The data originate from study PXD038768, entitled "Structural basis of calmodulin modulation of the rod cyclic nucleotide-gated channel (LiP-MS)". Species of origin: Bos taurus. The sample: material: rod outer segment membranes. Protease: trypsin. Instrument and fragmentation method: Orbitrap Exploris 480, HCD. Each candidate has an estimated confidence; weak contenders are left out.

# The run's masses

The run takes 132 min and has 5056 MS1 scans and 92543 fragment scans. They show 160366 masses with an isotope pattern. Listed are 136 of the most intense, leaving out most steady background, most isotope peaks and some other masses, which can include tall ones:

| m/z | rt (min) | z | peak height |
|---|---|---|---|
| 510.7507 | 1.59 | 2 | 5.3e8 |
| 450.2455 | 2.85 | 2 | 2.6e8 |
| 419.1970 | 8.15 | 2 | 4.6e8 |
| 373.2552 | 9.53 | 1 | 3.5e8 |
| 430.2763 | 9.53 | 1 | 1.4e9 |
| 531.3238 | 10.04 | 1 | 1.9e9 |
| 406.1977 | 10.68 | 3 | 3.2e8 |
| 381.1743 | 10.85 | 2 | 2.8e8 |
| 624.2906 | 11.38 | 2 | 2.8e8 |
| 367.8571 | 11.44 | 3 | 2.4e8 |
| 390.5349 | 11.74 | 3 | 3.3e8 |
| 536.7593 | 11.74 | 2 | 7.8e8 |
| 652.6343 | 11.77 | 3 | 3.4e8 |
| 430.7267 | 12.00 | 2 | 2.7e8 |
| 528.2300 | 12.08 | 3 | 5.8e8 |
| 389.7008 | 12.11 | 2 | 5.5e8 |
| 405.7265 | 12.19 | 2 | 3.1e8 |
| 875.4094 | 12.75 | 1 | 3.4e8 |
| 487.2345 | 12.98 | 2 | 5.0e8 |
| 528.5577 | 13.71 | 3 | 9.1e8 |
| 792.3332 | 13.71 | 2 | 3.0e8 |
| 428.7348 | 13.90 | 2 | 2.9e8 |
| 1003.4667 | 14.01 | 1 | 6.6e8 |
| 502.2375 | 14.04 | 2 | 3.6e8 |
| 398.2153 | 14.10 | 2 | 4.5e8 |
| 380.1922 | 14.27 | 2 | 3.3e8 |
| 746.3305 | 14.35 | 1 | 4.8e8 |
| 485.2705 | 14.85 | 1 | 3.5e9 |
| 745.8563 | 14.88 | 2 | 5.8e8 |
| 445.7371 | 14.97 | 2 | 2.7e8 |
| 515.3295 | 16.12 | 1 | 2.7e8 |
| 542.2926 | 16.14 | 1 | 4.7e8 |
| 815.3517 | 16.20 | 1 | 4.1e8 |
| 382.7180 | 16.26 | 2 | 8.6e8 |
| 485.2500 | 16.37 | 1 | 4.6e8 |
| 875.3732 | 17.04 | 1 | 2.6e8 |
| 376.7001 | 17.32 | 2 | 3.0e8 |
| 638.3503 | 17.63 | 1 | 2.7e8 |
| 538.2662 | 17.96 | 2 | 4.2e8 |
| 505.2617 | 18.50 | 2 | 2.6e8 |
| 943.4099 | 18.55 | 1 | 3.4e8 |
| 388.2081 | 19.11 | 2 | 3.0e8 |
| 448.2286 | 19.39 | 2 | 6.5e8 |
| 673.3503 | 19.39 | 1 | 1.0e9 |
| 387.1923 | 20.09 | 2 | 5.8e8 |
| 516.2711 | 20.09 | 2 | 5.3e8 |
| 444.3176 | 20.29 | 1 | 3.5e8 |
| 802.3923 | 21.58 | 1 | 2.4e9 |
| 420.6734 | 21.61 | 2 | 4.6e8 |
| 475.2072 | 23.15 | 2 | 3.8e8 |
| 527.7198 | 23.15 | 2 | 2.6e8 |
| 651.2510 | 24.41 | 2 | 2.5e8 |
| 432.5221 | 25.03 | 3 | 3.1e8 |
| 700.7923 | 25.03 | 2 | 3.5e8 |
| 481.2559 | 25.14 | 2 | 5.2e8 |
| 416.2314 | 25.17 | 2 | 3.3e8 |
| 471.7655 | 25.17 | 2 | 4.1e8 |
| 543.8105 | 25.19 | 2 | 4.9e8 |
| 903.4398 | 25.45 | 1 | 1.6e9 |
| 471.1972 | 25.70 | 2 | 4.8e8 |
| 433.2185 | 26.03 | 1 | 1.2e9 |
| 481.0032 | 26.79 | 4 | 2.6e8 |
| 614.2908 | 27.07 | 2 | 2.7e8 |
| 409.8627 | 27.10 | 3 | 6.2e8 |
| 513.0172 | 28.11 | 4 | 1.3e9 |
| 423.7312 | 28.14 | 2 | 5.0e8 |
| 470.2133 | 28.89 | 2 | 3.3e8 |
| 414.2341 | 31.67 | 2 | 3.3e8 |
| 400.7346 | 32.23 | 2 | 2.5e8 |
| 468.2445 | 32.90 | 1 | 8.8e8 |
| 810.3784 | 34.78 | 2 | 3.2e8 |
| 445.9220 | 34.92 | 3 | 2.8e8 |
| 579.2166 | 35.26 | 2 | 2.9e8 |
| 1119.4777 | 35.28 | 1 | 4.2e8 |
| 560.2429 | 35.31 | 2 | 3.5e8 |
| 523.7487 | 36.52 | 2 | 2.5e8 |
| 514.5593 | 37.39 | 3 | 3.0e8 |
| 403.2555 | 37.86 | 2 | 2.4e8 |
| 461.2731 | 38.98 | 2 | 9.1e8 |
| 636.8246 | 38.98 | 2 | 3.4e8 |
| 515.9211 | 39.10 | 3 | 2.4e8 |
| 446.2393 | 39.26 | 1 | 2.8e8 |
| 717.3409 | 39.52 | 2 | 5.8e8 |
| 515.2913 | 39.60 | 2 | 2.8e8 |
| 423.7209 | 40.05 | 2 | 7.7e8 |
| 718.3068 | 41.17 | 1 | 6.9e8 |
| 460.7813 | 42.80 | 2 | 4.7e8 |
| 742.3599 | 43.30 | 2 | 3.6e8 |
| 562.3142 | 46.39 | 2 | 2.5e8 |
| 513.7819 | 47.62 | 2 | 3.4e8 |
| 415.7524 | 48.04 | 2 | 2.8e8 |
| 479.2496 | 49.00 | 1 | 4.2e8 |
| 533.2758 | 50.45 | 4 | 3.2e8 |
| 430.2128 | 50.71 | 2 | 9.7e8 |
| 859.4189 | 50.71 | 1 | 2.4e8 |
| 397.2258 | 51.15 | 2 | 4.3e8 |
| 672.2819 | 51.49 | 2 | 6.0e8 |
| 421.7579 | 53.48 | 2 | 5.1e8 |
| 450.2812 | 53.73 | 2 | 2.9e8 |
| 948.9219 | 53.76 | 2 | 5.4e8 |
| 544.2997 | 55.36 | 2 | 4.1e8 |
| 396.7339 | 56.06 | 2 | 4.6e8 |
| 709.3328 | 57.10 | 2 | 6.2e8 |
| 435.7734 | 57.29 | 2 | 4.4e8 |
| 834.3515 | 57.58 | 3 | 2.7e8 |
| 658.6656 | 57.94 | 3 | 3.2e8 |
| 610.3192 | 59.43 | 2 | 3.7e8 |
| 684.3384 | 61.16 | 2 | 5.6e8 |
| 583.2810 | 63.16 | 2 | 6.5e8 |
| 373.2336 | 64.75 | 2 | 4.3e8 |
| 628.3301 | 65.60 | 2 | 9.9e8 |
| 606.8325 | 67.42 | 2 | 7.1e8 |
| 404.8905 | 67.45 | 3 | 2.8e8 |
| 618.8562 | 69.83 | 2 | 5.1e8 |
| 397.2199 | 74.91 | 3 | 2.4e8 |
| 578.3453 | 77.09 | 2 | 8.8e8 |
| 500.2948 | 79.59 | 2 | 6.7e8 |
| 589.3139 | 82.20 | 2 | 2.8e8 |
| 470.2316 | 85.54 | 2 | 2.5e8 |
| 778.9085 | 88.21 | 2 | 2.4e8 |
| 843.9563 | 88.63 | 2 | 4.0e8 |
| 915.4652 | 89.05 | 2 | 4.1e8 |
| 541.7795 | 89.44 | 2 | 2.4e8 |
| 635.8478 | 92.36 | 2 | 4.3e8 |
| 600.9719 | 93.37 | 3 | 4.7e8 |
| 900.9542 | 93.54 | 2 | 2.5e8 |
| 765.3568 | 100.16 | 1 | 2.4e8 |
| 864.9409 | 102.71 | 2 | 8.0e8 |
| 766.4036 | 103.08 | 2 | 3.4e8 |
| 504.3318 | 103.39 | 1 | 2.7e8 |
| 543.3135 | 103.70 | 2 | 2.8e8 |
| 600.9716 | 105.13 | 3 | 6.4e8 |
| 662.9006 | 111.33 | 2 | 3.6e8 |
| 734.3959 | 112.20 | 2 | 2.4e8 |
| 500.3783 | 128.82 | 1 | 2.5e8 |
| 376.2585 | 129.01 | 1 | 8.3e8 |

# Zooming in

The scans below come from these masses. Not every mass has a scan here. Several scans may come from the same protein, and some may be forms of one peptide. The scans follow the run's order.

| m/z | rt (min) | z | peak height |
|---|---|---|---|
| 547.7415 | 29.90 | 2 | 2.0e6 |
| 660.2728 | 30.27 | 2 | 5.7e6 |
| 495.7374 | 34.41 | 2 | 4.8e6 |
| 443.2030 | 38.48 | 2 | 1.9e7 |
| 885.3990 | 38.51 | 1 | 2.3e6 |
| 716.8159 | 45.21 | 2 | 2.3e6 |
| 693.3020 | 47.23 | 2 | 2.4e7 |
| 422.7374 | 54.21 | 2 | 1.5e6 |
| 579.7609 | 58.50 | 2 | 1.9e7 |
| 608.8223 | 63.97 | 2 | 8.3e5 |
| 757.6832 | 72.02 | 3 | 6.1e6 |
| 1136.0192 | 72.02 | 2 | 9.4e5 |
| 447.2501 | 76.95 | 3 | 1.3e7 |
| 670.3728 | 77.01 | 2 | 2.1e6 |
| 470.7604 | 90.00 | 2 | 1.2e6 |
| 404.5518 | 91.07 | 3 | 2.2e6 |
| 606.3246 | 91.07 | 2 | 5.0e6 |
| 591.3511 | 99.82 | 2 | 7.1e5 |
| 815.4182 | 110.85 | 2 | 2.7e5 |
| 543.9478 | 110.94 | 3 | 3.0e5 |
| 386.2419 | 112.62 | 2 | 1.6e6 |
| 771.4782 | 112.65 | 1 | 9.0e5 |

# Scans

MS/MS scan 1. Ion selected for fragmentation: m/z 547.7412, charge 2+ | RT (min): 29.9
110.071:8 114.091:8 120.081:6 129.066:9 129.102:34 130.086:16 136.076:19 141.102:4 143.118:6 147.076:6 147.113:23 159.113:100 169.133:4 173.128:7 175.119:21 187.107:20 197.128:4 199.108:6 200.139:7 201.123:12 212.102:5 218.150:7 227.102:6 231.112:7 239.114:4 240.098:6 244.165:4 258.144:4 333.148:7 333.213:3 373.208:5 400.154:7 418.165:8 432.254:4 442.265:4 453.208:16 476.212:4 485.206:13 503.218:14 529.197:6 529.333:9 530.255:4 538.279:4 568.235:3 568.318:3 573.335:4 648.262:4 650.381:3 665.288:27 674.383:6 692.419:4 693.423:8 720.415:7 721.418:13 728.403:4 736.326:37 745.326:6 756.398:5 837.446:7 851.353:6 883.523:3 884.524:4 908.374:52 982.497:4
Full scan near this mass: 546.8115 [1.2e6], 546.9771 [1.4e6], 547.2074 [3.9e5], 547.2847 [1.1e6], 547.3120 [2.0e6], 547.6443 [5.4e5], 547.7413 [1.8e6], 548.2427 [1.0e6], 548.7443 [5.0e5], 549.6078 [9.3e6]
Candidate: SVGDAPDYDR
P(correct): 0.99
Lower-ranked matches: -
Fragment assignments: 136.076 immonium Y; 159.113 a2; 175.119 y1; 187.107 b2; 333.148 y5(2+); 453.208 y3; 568.235 y4; 648.262 y5-NH3; 665.288 y5; 736.326 y6; 851.353 y7; 908.374 y8

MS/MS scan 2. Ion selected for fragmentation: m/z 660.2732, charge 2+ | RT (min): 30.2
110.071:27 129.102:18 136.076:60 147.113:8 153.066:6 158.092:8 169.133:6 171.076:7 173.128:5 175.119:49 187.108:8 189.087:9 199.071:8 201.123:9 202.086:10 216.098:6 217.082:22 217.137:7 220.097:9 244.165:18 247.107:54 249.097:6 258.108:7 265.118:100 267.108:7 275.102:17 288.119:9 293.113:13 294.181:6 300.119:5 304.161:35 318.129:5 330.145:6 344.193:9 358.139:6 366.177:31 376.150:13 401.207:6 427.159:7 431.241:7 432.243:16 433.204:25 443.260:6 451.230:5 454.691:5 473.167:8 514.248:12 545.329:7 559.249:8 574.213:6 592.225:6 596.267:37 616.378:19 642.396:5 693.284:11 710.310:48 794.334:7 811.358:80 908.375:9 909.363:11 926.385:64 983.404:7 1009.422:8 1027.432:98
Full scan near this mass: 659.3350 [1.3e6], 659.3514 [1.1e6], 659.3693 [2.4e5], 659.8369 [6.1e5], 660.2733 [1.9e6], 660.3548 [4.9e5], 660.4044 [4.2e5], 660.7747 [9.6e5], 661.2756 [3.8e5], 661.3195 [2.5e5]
Candidate: EYTDTNYEER
P(correct): 0.99
Lower-ranked matches: -
Fragment assignments: 136.076 immonium Y; 158.092 y1-NH3; 175.119 y1; 189.087 int TD-CO; 199.071 int TD-H2O; 216.098 int TN; 217.082 int TD; 265.118 a2; 275.102 b2-H2O; 293.113 b2; 300.119 int TDT-H2O; 304.161 y2; 318.129 int TDT; 376.150 b3-H2O; 433.204 y3; 454.691 y7-H2O(2+); 592.225 b5-H2O; 596.267 y4; 693.284 y5-NH3; 710.310 y5; 794.334 y6-NH3; 811.358 y6; 908.375 y7-H2O; 909.363 y7-NH3; 926.385 y7; 1009.422 y8-H2O; 1027.432 y8

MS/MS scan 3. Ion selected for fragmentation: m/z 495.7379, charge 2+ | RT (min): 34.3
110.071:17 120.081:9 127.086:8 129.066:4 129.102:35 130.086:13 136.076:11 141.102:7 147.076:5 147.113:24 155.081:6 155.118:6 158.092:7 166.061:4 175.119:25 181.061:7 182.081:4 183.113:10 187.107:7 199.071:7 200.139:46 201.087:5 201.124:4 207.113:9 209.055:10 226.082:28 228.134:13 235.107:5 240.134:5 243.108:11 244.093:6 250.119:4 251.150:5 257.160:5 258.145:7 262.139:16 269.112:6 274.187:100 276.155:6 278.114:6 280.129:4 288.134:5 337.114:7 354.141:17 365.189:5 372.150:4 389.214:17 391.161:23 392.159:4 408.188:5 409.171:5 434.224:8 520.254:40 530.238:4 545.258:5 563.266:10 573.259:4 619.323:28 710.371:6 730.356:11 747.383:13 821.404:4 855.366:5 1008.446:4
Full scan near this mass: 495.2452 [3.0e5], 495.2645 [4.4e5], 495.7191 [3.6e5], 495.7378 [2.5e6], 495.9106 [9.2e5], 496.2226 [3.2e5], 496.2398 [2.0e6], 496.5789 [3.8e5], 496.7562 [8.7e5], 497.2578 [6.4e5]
Candidate: ENQVMDVR
P(correct): 0.99
Lower-ranked matches: -
Fragment assignments: 158.092 y1-NH3; 175.119 y1; 200.139 int QV-CO; 226.082 b2-H2O; 228.134 int QV; 243.108 int NQ; 244.093 b2; 257.160 y2-NH3; 274.187 y2; 354.141 b3-H2O; 365.189 y6-H2O(2+); 372.150 b3; 389.214 y3; 520.254 y4; 619.323 y5; 730.356 y6-NH3; 747.383 y6

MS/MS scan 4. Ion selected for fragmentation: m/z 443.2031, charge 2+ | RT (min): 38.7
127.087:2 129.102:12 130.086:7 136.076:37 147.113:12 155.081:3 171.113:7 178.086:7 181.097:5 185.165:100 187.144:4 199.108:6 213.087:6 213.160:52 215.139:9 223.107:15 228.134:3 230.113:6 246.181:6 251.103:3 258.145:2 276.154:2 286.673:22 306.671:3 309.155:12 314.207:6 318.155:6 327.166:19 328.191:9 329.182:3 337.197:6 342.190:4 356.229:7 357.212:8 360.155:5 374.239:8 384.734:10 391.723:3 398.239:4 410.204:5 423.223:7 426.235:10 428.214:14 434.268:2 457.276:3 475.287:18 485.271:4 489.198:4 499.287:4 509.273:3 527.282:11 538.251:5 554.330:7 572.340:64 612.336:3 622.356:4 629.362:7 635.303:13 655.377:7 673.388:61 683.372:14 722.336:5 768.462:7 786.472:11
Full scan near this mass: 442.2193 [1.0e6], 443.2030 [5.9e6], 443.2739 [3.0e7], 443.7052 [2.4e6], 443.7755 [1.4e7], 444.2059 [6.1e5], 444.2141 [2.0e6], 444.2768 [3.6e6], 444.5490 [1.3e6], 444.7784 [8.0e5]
Candidate: YSPDFEK
P(correct): 0.95
Lower-ranked matches: -
Fragment assignments: 129.102 y1-H2O; 130.086 y1-NH3; 136.076 immonium Y; 147.113 y1; 223.107 a2; 251.103 b2; 258.145 y2-H2O; 276.154 y2; 318.155 y5(2+); 423.223 y3; 538.251 y4; 635.303 y5; 722.336 y6

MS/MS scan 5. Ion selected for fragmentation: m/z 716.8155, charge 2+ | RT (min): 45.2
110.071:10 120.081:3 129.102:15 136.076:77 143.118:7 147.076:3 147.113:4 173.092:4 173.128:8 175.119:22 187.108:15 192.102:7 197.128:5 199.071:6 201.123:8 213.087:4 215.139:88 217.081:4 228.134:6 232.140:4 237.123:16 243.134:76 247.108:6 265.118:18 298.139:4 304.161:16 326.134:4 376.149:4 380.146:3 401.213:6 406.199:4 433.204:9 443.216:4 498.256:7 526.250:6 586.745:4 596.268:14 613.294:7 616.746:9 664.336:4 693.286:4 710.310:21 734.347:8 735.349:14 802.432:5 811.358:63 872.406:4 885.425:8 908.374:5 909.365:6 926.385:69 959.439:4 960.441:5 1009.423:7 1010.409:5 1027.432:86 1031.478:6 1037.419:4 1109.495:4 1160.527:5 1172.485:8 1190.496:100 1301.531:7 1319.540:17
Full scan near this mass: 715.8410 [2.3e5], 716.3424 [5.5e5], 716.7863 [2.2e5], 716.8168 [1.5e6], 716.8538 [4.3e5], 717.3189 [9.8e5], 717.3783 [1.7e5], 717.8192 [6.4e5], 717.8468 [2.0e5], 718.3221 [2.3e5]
Against scan 2, the neutral mass is about 113.08 Da heavier. Shared peaks include scan 2's y1, y2, y3, y4, y5, y6, y7 and y8. Moved by the same mass: scan 2's b2 to 406.199 (b3 here).
Candidate: LEYTDTNYEER
P(correct): 0.99
Lower-ranked matches: -
Fragment assignments: 136.076 immonium Y; 175.119 y1; 199.071 int TD-H2O; 215.139 a2; 217.081 int TD; 237.123 int YT-CO; 243.134 b2; 247.108 int YT-H2O; 265.118 int YT; 304.161 y2; 380.146 int YTD; 406.199 b3; 433.204 y3; 586.745 y9-H2O(2+); 596.268 y4; 693.286 y5-NH3; 710.310 y5; 811.358 y6; 908.374 y7-H2O; 909.365 y7-NH3; 926.385 y7; 1009.423 y8-H2O; 1010.409 y8-NH3; 1027.432 y8; 1172.485 y9-H2O; 1190.496 y9; 1301.531 y10-H2O; 1319.540 y10

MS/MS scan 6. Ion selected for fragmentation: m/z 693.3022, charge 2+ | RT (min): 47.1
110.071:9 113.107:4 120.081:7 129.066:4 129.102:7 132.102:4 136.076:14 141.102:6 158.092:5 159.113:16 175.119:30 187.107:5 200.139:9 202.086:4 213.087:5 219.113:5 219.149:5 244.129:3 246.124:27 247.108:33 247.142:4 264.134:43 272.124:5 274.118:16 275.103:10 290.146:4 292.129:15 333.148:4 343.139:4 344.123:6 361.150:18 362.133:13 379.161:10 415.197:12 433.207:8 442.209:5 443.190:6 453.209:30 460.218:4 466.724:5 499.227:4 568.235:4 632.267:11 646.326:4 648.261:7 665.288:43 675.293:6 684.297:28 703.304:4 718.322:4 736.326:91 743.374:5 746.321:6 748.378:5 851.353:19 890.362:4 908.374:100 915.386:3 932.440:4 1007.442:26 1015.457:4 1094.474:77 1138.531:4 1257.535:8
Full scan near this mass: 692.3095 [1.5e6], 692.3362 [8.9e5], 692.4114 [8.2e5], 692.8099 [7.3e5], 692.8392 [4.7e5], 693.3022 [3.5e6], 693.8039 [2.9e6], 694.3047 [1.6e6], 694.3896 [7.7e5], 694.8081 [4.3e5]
Compared with scan 1, this peptide measures about 291.12 Da heavier. Recurring here: scan 1's y1, y3, y4, y5, y6, y7 and y8.
Candidate: QYSVGDAPDYDR
P(correct): 0.99
Lower-ranked matches: -
Fragment assignments: 136.076 immonium Y; 158.092 y1-NH3; 159.113 int SV-CO; 175.119 y1; 187.107 int SV; 213.087 int PD; 244.129 int SVG; 264.134 a2; 272.124 int VGD; 274.118 b2-H2O; 275.103 b2-NH3; 290.146 y2; 292.129 b2; 361.150 b3-H2O; 362.133 b3-NH3; 379.161 b3; 453.209 y3; 460.218 b4-H2O; 568.235 y4; 632.267 b6-H2O; 648.261 y5-NH3; 665.288 y5; 684.297 p-H2O(2+); 703.304 b7-H2O; 736.326 y6; 851.353 y7; 890.362 y8-H2O; 908.374 y8; 915.386 b9-H2O; 1007.442 y9; 1094.474 y10; 1257.535 y11

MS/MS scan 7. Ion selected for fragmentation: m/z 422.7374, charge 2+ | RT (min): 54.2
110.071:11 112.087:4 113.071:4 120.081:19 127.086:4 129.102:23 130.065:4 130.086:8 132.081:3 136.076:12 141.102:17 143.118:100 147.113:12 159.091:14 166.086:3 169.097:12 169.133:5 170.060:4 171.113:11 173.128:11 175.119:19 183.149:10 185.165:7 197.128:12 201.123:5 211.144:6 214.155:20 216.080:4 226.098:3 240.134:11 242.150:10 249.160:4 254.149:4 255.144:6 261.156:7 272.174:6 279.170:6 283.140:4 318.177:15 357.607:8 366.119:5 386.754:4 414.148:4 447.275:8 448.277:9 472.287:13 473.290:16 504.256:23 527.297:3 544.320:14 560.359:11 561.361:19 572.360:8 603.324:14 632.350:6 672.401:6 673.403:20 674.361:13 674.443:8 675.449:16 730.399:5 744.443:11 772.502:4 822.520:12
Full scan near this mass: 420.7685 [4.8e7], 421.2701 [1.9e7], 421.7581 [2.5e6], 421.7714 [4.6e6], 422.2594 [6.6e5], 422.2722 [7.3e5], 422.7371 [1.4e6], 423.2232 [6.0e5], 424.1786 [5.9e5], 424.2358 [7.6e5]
Candidate: [+57.0215]-LAVWGNK
P(correct): 0.85
Lower-ranked matches: -
Fragment assignments: 129.102 y1-H2O; 130.086 y1-NH3; 143.118 a1; 147.113 y1; 159.091 immonium W; 171.113 b1; 214.155 a2; 242.150 b2; 261.156 y2; 318.177 y3; 504.256 y4; 527.297 b4; 603.324 y5; 674.361 y6

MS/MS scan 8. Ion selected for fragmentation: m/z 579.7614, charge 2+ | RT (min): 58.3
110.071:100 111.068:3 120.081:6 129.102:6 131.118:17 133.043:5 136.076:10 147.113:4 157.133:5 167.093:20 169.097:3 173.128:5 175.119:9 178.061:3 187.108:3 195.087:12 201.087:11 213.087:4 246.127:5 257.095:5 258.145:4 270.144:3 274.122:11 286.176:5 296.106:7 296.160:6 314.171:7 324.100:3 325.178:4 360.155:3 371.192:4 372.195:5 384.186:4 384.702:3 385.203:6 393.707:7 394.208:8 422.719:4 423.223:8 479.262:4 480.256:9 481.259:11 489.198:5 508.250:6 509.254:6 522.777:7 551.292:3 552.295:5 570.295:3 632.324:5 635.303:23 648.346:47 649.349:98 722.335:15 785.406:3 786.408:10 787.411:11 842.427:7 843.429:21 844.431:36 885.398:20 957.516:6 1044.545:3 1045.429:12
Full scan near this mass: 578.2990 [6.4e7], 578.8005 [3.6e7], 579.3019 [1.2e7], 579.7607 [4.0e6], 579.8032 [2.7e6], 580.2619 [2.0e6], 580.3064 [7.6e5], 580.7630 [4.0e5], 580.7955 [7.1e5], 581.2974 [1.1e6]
Against scan 4, the neutral mass is about 273.12 Da heavier. Recurring here: that scan's y1, y3, y5 and y6.
Candidate: IC[+57.0215]YSPDFEK
P(correct): 0.99
Lower-ranked matches: -
Fragment assignments: 120.081 immonium F; 129.102 y1-H2O; 133.043 immonium C(cam); 136.076 immonium Y; 147.113 y1; 246.127 a2; 258.145 y2-H2O; 274.122 b2; 423.223 y3; 635.303 y5; 722.335 y6; 885.398 y7; 1045.429 y8

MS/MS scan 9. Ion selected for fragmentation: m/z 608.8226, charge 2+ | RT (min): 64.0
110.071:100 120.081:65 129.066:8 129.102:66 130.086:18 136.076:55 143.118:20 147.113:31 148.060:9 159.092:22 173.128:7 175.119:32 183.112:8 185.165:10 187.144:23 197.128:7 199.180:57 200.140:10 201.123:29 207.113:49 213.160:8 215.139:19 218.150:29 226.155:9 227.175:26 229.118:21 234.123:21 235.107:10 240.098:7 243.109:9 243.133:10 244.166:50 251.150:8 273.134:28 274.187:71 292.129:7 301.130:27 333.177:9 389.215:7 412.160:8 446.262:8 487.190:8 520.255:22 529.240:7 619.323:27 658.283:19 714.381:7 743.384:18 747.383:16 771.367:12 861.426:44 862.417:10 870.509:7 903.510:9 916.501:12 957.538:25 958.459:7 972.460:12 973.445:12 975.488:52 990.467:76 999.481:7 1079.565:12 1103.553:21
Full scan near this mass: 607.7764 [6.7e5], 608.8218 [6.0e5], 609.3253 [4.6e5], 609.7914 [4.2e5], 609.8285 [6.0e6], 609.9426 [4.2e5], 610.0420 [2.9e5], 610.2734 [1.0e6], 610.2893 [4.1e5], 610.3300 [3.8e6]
Against scan 3, this peptide measures about 226.17 Da heavier. The peaks in common include that scan's y1, y2, y3, y4, y5 and y6.
Candidate: ILENQVMDVR
P(correct): 0.80
Lower-ranked matches: LLENQVMDVR (0.20)
The I/L forms fit the peaks equally well.
Fragment assignments (top candidate): 175.119 y1; 199.180 a2; 227.175 b2; 274.187 y2; 389.215 y3; 520.255 y4; 619.323 y5; 747.383 y6; 861.426 y7; 972.460 y8-H2O; 973.445 y8-NH3; 990.467 y8; 1103.553 y9

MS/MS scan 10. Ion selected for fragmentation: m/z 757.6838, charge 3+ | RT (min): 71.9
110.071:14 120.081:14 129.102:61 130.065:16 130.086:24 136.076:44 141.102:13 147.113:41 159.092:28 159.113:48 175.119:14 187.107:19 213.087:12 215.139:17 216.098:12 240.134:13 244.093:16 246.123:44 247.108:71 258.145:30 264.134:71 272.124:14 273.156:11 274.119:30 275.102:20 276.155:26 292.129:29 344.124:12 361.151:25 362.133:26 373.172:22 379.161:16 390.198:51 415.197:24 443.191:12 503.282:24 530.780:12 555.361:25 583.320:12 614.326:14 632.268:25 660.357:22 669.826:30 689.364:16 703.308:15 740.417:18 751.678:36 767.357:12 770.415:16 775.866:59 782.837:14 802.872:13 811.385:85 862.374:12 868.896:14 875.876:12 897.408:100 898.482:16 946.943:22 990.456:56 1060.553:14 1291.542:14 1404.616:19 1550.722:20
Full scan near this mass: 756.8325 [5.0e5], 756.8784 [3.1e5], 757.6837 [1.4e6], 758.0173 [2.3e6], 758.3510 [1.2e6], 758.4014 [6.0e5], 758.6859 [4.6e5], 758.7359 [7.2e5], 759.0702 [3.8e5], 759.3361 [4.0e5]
Against scan 6, this peptide measures about 885.44 Da heavier. Shared peaks include that scan's b2 and b3. Shifted by that mass: that scan's y1 to 1060.553 (y8 here), y5 to 1550.722 (y12 here).
Candidate: QYSVGDAPDYDRSQWLNEK
P(correct): 0.99
Lower-ranked matches: -
Fragment assignments: 129.102 y1-H2O; 130.086 y1-NH3; 136.076 immonium Y; 147.113 y1; 159.092 immonium W; 159.113 int SV-CO; 187.107 int SV; 213.087 int PD; 216.098 int SQ; 244.093 int NE; 258.145 y2-H2O; 264.134 a2; 272.124 int VGD; 274.119 b2-H2O; 275.102 b2-NH3; 276.155 y2; 292.129 b2; 361.151 b3-H2O; 362.133 b3-NH3; 373.172 y3-NH3; 379.161 b3; 390.198 y3; 503.282 y4; 530.780 y8(2+); 632.268 b6-H2O; 669.826 y10(2+); 689.364 y5; 703.308 b7-H2O; 751.678 p-H2O(3+); 767.357 y12-NH3(2+); 775.866 y12(2+); 782.837 b14-H2O(2+); 802.872 y13-NH3(2+); 811.385 y13(2+); 868.896 y14(2+); 875.876 b15-H2O(2+); 897.408 y15(2+); 946.943 y16(2+); 990.456 y17(2+); 1060.553 y8; 1550.722 y12

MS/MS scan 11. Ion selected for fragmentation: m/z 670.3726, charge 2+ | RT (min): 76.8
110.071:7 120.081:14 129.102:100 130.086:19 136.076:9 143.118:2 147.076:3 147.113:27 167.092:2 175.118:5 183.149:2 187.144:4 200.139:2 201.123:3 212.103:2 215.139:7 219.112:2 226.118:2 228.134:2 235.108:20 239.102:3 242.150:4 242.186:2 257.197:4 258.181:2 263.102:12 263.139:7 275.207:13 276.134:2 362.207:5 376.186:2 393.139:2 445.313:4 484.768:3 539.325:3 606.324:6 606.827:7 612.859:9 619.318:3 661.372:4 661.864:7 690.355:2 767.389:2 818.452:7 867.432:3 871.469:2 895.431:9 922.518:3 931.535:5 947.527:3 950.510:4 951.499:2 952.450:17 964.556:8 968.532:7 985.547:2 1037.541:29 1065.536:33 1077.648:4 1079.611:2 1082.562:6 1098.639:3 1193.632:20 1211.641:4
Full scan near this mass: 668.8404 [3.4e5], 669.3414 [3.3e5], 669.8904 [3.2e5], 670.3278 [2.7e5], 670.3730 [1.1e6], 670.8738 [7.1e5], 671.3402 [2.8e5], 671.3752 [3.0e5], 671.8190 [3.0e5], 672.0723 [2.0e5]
Candidate: DFISRFEGLKK
P(correct): 0.99
Lower-ranked matches: -
Fragment assignments: 120.081 immonium F; 129.102 y1-H2O; 130.086 y1-NH3; 147.113 y1; 201.123 int IS; 235.108 a2; 242.186 int LK; 257.197 y2-H2O; 258.181 y2-NH3; 263.102 b2; 275.207 y2; 376.186 b3; 445.313 y4; 539.325 y9(2+); 612.859 y10(2+); 619.318 b5; 661.372 p-H2O(2+); 661.864 p-NH3(2+); 867.432 a7; 895.431 b7; 947.527 y8-NH3; 952.450 b8; 964.556 y8; 1037.541 a9; 1065.536 b9; 1077.648 y9; 1193.632 b10

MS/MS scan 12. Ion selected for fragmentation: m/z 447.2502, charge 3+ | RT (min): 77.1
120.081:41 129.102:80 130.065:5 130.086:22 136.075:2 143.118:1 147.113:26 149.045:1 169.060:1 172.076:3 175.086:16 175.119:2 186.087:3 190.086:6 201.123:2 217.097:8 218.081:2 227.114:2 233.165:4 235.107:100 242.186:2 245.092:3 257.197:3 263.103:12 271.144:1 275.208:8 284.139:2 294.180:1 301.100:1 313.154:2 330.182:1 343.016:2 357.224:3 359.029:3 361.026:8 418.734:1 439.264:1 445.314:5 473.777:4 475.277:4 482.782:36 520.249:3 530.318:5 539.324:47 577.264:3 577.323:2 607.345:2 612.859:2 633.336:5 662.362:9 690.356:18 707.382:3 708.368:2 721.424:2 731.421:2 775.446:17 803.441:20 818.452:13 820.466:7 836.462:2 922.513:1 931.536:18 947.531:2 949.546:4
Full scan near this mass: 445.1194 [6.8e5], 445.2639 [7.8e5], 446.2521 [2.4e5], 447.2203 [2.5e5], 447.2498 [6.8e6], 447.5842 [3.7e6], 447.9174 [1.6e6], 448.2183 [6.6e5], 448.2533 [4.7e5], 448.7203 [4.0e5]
Same neutral mass as scan 11, at another charge and at about the same time. Recurring here: scan 11's b2, y1, y2, y4, y9(2+) and y10(2+).
Candidate: DFISRFEGLKK
P(correct): 0.99
Lower-ranked matches: -
Fragment assignments: 120.081 immonium F; 129.102 y1-H2O; 130.086 y1-NH3; 147.113 y1; 201.123 int IS; 235.107 a2; 242.186 int LK; 245.092 b2-H2O; 257.197 y2-H2O; 263.103 b2; 275.208 y2; 357.224 int ISR; 439.264 y7(2+); 445.314 y4; 473.777 y8-H2O(2+); 482.782 y8(2+); 520.249 int SRFE; 530.318 y9-H2O(2+); 539.324 y9(2+); 612.859 y10(2+); 721.424 y6; 947.531 y8-NH3

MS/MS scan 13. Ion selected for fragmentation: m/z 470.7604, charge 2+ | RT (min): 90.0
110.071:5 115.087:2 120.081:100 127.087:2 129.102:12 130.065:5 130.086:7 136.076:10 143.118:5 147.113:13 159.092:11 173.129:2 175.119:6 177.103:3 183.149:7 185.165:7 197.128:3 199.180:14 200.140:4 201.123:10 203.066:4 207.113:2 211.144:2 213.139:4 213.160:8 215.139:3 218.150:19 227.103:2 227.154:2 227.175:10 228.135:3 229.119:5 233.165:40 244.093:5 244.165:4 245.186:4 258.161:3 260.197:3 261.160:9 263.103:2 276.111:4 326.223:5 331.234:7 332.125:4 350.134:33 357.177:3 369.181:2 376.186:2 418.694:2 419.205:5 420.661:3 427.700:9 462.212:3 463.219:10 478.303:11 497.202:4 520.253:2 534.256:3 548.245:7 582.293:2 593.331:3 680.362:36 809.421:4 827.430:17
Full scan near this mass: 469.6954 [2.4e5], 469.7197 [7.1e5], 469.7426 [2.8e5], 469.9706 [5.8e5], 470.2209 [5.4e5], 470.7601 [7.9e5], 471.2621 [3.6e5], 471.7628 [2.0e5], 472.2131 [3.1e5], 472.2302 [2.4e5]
Candidate: LFSDFLAK
P(correct): 0.99
Lower-ranked matches: -
Fragment assignments: 120.081 immonium F; 129.102 y1-H2O; 130.086 y1-NH3; 147.113 y1; 200.140 y2-H2O; 201.123 y2-NH3; 203.066 int SD; 218.150 y2; 233.165 a2; 261.160 b2; 263.103 int DF; 331.234 y3; 332.125 int FSD-H2O; 350.134 int FSD; 376.186 int DFL; 463.219 b4; 478.303 y4; 497.202 int FSDF; 593.331 y5; 680.362 y6; 809.421 y7-H2O; 827.430 y7

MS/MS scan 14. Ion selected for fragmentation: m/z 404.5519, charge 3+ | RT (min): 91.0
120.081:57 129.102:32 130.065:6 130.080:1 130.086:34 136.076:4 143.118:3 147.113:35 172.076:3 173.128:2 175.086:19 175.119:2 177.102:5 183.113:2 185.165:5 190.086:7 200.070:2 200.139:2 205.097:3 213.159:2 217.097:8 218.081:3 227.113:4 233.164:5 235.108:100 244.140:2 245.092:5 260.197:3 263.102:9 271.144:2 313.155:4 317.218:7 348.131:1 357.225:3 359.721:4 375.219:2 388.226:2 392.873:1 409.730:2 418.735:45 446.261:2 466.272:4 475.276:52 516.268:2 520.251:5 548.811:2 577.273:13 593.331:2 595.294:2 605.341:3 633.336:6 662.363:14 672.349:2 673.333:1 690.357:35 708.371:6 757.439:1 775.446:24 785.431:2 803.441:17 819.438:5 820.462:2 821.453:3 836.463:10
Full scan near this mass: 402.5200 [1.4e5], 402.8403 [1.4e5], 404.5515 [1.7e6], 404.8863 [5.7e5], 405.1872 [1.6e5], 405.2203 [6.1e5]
Relative to scan 12, this peptide measures about 128.09 Da lighter. The peaks in common include that scan's b2 and y1. Shifted by that mass, divided by the ion's charge: scan 12's y4 to 317.218 (y3 here), y6 to 593.331 (y5 here), y7(2+) to 375.219 (y6(2+) here), y8(2+) to 418.735 (y7(2+) here), y9(2+) to 475.276 (y8(2+) here).
Candidate: DFISRFEGLK
P(correct): 0.99
Lower-ranked matches: -
Fragment assignments: 120.081 immonium F; 129.102 y1-H2O; 130.086 y1-NH3; 147.113 y1; 235.108 a2; 244.140 int SR; 245.092 b2-H2O; 260.197 y2; 263.102 b2; 317.218 y3; 357.225 int ISR; 375.219 y6(2+); 409.730 y7-H2O(2+); 418.735 y7(2+); 446.261 y4; 466.272 y8-H2O(2+); 475.276 y8(2+); 520.251 int SRFE; 548.811 y9(2+); 593.331 y5; 819.438 y7-NH3; 836.463 y7

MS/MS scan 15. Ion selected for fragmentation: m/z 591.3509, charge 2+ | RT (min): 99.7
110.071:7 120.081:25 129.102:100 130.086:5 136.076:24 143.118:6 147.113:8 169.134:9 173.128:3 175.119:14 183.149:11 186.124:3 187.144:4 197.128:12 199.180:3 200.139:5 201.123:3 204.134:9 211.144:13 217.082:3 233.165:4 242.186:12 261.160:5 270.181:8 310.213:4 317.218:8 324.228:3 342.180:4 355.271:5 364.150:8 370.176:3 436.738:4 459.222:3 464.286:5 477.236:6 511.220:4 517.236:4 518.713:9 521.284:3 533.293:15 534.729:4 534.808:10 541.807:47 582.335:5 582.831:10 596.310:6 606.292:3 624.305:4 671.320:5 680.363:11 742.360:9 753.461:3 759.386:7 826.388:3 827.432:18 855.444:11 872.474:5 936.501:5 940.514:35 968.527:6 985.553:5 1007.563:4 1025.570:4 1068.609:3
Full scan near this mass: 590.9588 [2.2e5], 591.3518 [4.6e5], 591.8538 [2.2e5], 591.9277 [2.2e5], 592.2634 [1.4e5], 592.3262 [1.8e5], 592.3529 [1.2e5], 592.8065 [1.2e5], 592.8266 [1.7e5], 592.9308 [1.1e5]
Candidate: IKLFSEFLGK
P(correct): 0.99
Lower-ranked matches: -
Fragment assignments: 120.081 immonium F; 129.102 y1-H2O; 130.086 y1-NH3; 147.113 y1; 186.124 y2-H2O; 204.134 y2; 242.186 b2; 317.218 y3; 355.271 b3; 364.150 int FSE; 464.286 y4; 477.236 int LFSE; 511.220 int FSEF; 534.808 y9(2+); 582.831 p-NH3(2+); 680.363 y6; 827.432 y7; 940.514 y8; 1068.609 y9

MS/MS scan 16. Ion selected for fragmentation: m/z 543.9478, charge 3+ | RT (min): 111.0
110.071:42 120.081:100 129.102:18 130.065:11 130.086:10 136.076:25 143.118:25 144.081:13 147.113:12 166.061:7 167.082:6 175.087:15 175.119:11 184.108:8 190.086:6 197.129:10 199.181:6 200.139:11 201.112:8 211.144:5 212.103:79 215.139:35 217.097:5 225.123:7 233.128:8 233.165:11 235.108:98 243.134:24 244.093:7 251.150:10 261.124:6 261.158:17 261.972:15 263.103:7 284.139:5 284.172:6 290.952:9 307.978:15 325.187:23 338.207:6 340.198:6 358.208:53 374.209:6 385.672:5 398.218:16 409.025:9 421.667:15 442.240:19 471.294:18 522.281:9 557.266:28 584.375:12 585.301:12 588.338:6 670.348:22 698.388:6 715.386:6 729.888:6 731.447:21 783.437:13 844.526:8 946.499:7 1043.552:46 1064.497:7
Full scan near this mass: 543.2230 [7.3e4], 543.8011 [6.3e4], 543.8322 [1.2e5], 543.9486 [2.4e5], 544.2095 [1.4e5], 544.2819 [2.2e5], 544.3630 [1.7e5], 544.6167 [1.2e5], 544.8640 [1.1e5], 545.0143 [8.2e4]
Candidate: DFPNLPYLIDGTHK
P(correct): 0.99
Lower-ranked matches: -
Fragment assignments: 110.071 immonium H; 120.081 immonium F; 129.102 y1-H2O; 130.086 y1-NH3; 136.076 immonium Y; 147.113 y1; 184.108 y3-H2O(2+); 211.144 int LP; 212.103 int PN; 233.128 int PY-CO; 235.108 a2; 261.124 int PY; 263.103 b2; 284.172 y2; 325.187 int PNL; 374.209 int LPY; 442.240 y4; 522.281 y9(2+); 557.266 y5; 585.301 int PNLPY; 670.348 y6; 698.388 int PNLPYL; 783.437 y7; 946.499 y8; 1043.552 y9

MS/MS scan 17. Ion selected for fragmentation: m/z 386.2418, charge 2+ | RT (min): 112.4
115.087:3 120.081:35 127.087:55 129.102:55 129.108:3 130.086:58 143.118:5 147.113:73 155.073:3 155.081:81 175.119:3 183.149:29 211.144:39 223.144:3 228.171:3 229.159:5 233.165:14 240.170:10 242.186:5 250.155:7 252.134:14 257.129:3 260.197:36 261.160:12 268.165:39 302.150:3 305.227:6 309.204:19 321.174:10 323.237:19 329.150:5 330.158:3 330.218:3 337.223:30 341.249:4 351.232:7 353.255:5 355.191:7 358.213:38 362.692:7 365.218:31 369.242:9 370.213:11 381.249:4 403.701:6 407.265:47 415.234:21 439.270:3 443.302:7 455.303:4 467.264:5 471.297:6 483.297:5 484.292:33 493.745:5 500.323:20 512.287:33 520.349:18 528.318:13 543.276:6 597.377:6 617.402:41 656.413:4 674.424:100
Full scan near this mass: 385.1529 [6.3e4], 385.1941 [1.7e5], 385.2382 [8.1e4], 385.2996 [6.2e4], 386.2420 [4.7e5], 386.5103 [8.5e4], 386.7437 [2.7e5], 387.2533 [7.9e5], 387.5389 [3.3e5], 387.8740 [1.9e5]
Candidate: PGPLFLK
P(correct): 0.99
Lower-ranked matches: -
Fragment assignments: 120.081 immonium F; 127.087 a2; 129.102 y1-H2O; 130.086 y1-NH3; 147.113 y1; 155.081 b2; 183.149 int PL-CO; 211.144 int PL; 233.165 int LF-CO; 242.186 y2-H2O; 252.134 b3; 260.197 y2; 261.160 int LF; 268.165 int GPL; 309.204 y5(2+); 337.223 a4; 358.213 int PLF; 365.218 b4; 407.265 y3; 415.234 int GPLF; 471.297 int PLFL; 484.292 a5; 512.287 b5; 520.349 y4; 617.402 y5; 674.424 y6

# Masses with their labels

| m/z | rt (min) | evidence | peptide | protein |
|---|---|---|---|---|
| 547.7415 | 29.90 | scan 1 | SVGDAPDYDR | GSTM1 |
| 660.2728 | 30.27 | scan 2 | EYTDTNYEER | GSTM1 |
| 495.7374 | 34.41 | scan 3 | ENQVMDVR | GSTM1 |
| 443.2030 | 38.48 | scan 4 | YSPDFEK | GSTM1 |
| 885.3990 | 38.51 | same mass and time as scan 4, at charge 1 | YSPDFEK | GSTM1 |
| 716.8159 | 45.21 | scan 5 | LEYTDTNYEER | GSTM1 |
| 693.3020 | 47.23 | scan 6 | QYSVGDAPDYDR | GSTM1 |
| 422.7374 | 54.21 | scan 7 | [+57.0215]-LAVWGNK | GSTM1 |
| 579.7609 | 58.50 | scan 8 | IC[+57.0215]YSPDFEK | GSTM1 |
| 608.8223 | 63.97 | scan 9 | ILENQVMDVR (I or L uncertain) | GSTM1 |
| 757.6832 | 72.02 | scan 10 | QYSVGDAPDYDRSQWLNEK | GSTM1 |
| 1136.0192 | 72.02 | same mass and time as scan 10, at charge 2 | QYSVGDAPDYDRSQWLNEK | GSTM1 |
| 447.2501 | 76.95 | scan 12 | DFISRFEGLKK | GSTM1 |
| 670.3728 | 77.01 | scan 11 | DFISRFEGLKK | GSTM1 |
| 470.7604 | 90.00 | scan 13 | LFSDFLAK | a variant or close relative of GSTM1 |
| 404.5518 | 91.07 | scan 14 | DFISRFEGLK | GSTM1 |
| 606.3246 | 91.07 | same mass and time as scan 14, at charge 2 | DFISRFEGLK | GSTM1 |
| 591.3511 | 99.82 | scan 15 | IKLFSEFLGK | GSTM1 |
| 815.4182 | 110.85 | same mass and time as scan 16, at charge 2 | DFPNLPYLIDGTHK | GSTM1 |
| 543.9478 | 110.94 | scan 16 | DFPNLPYLIDGTHK | GSTM1 |
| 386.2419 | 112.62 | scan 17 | PGPLFLK | a variant or close relative of GSTM1 |
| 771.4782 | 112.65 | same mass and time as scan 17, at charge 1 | PGPLFLK | a variant or close relative of GSTM1 |

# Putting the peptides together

- Scans 1, 2, 3, 4, 5, 6, 7, 8, 9, 10, 11, 12, 13, 14, 15, 16 and 17: 16 peptides of Glutathione S-transferase Mu 1 (GSTM1, Q9N0V4) or of its close relatives.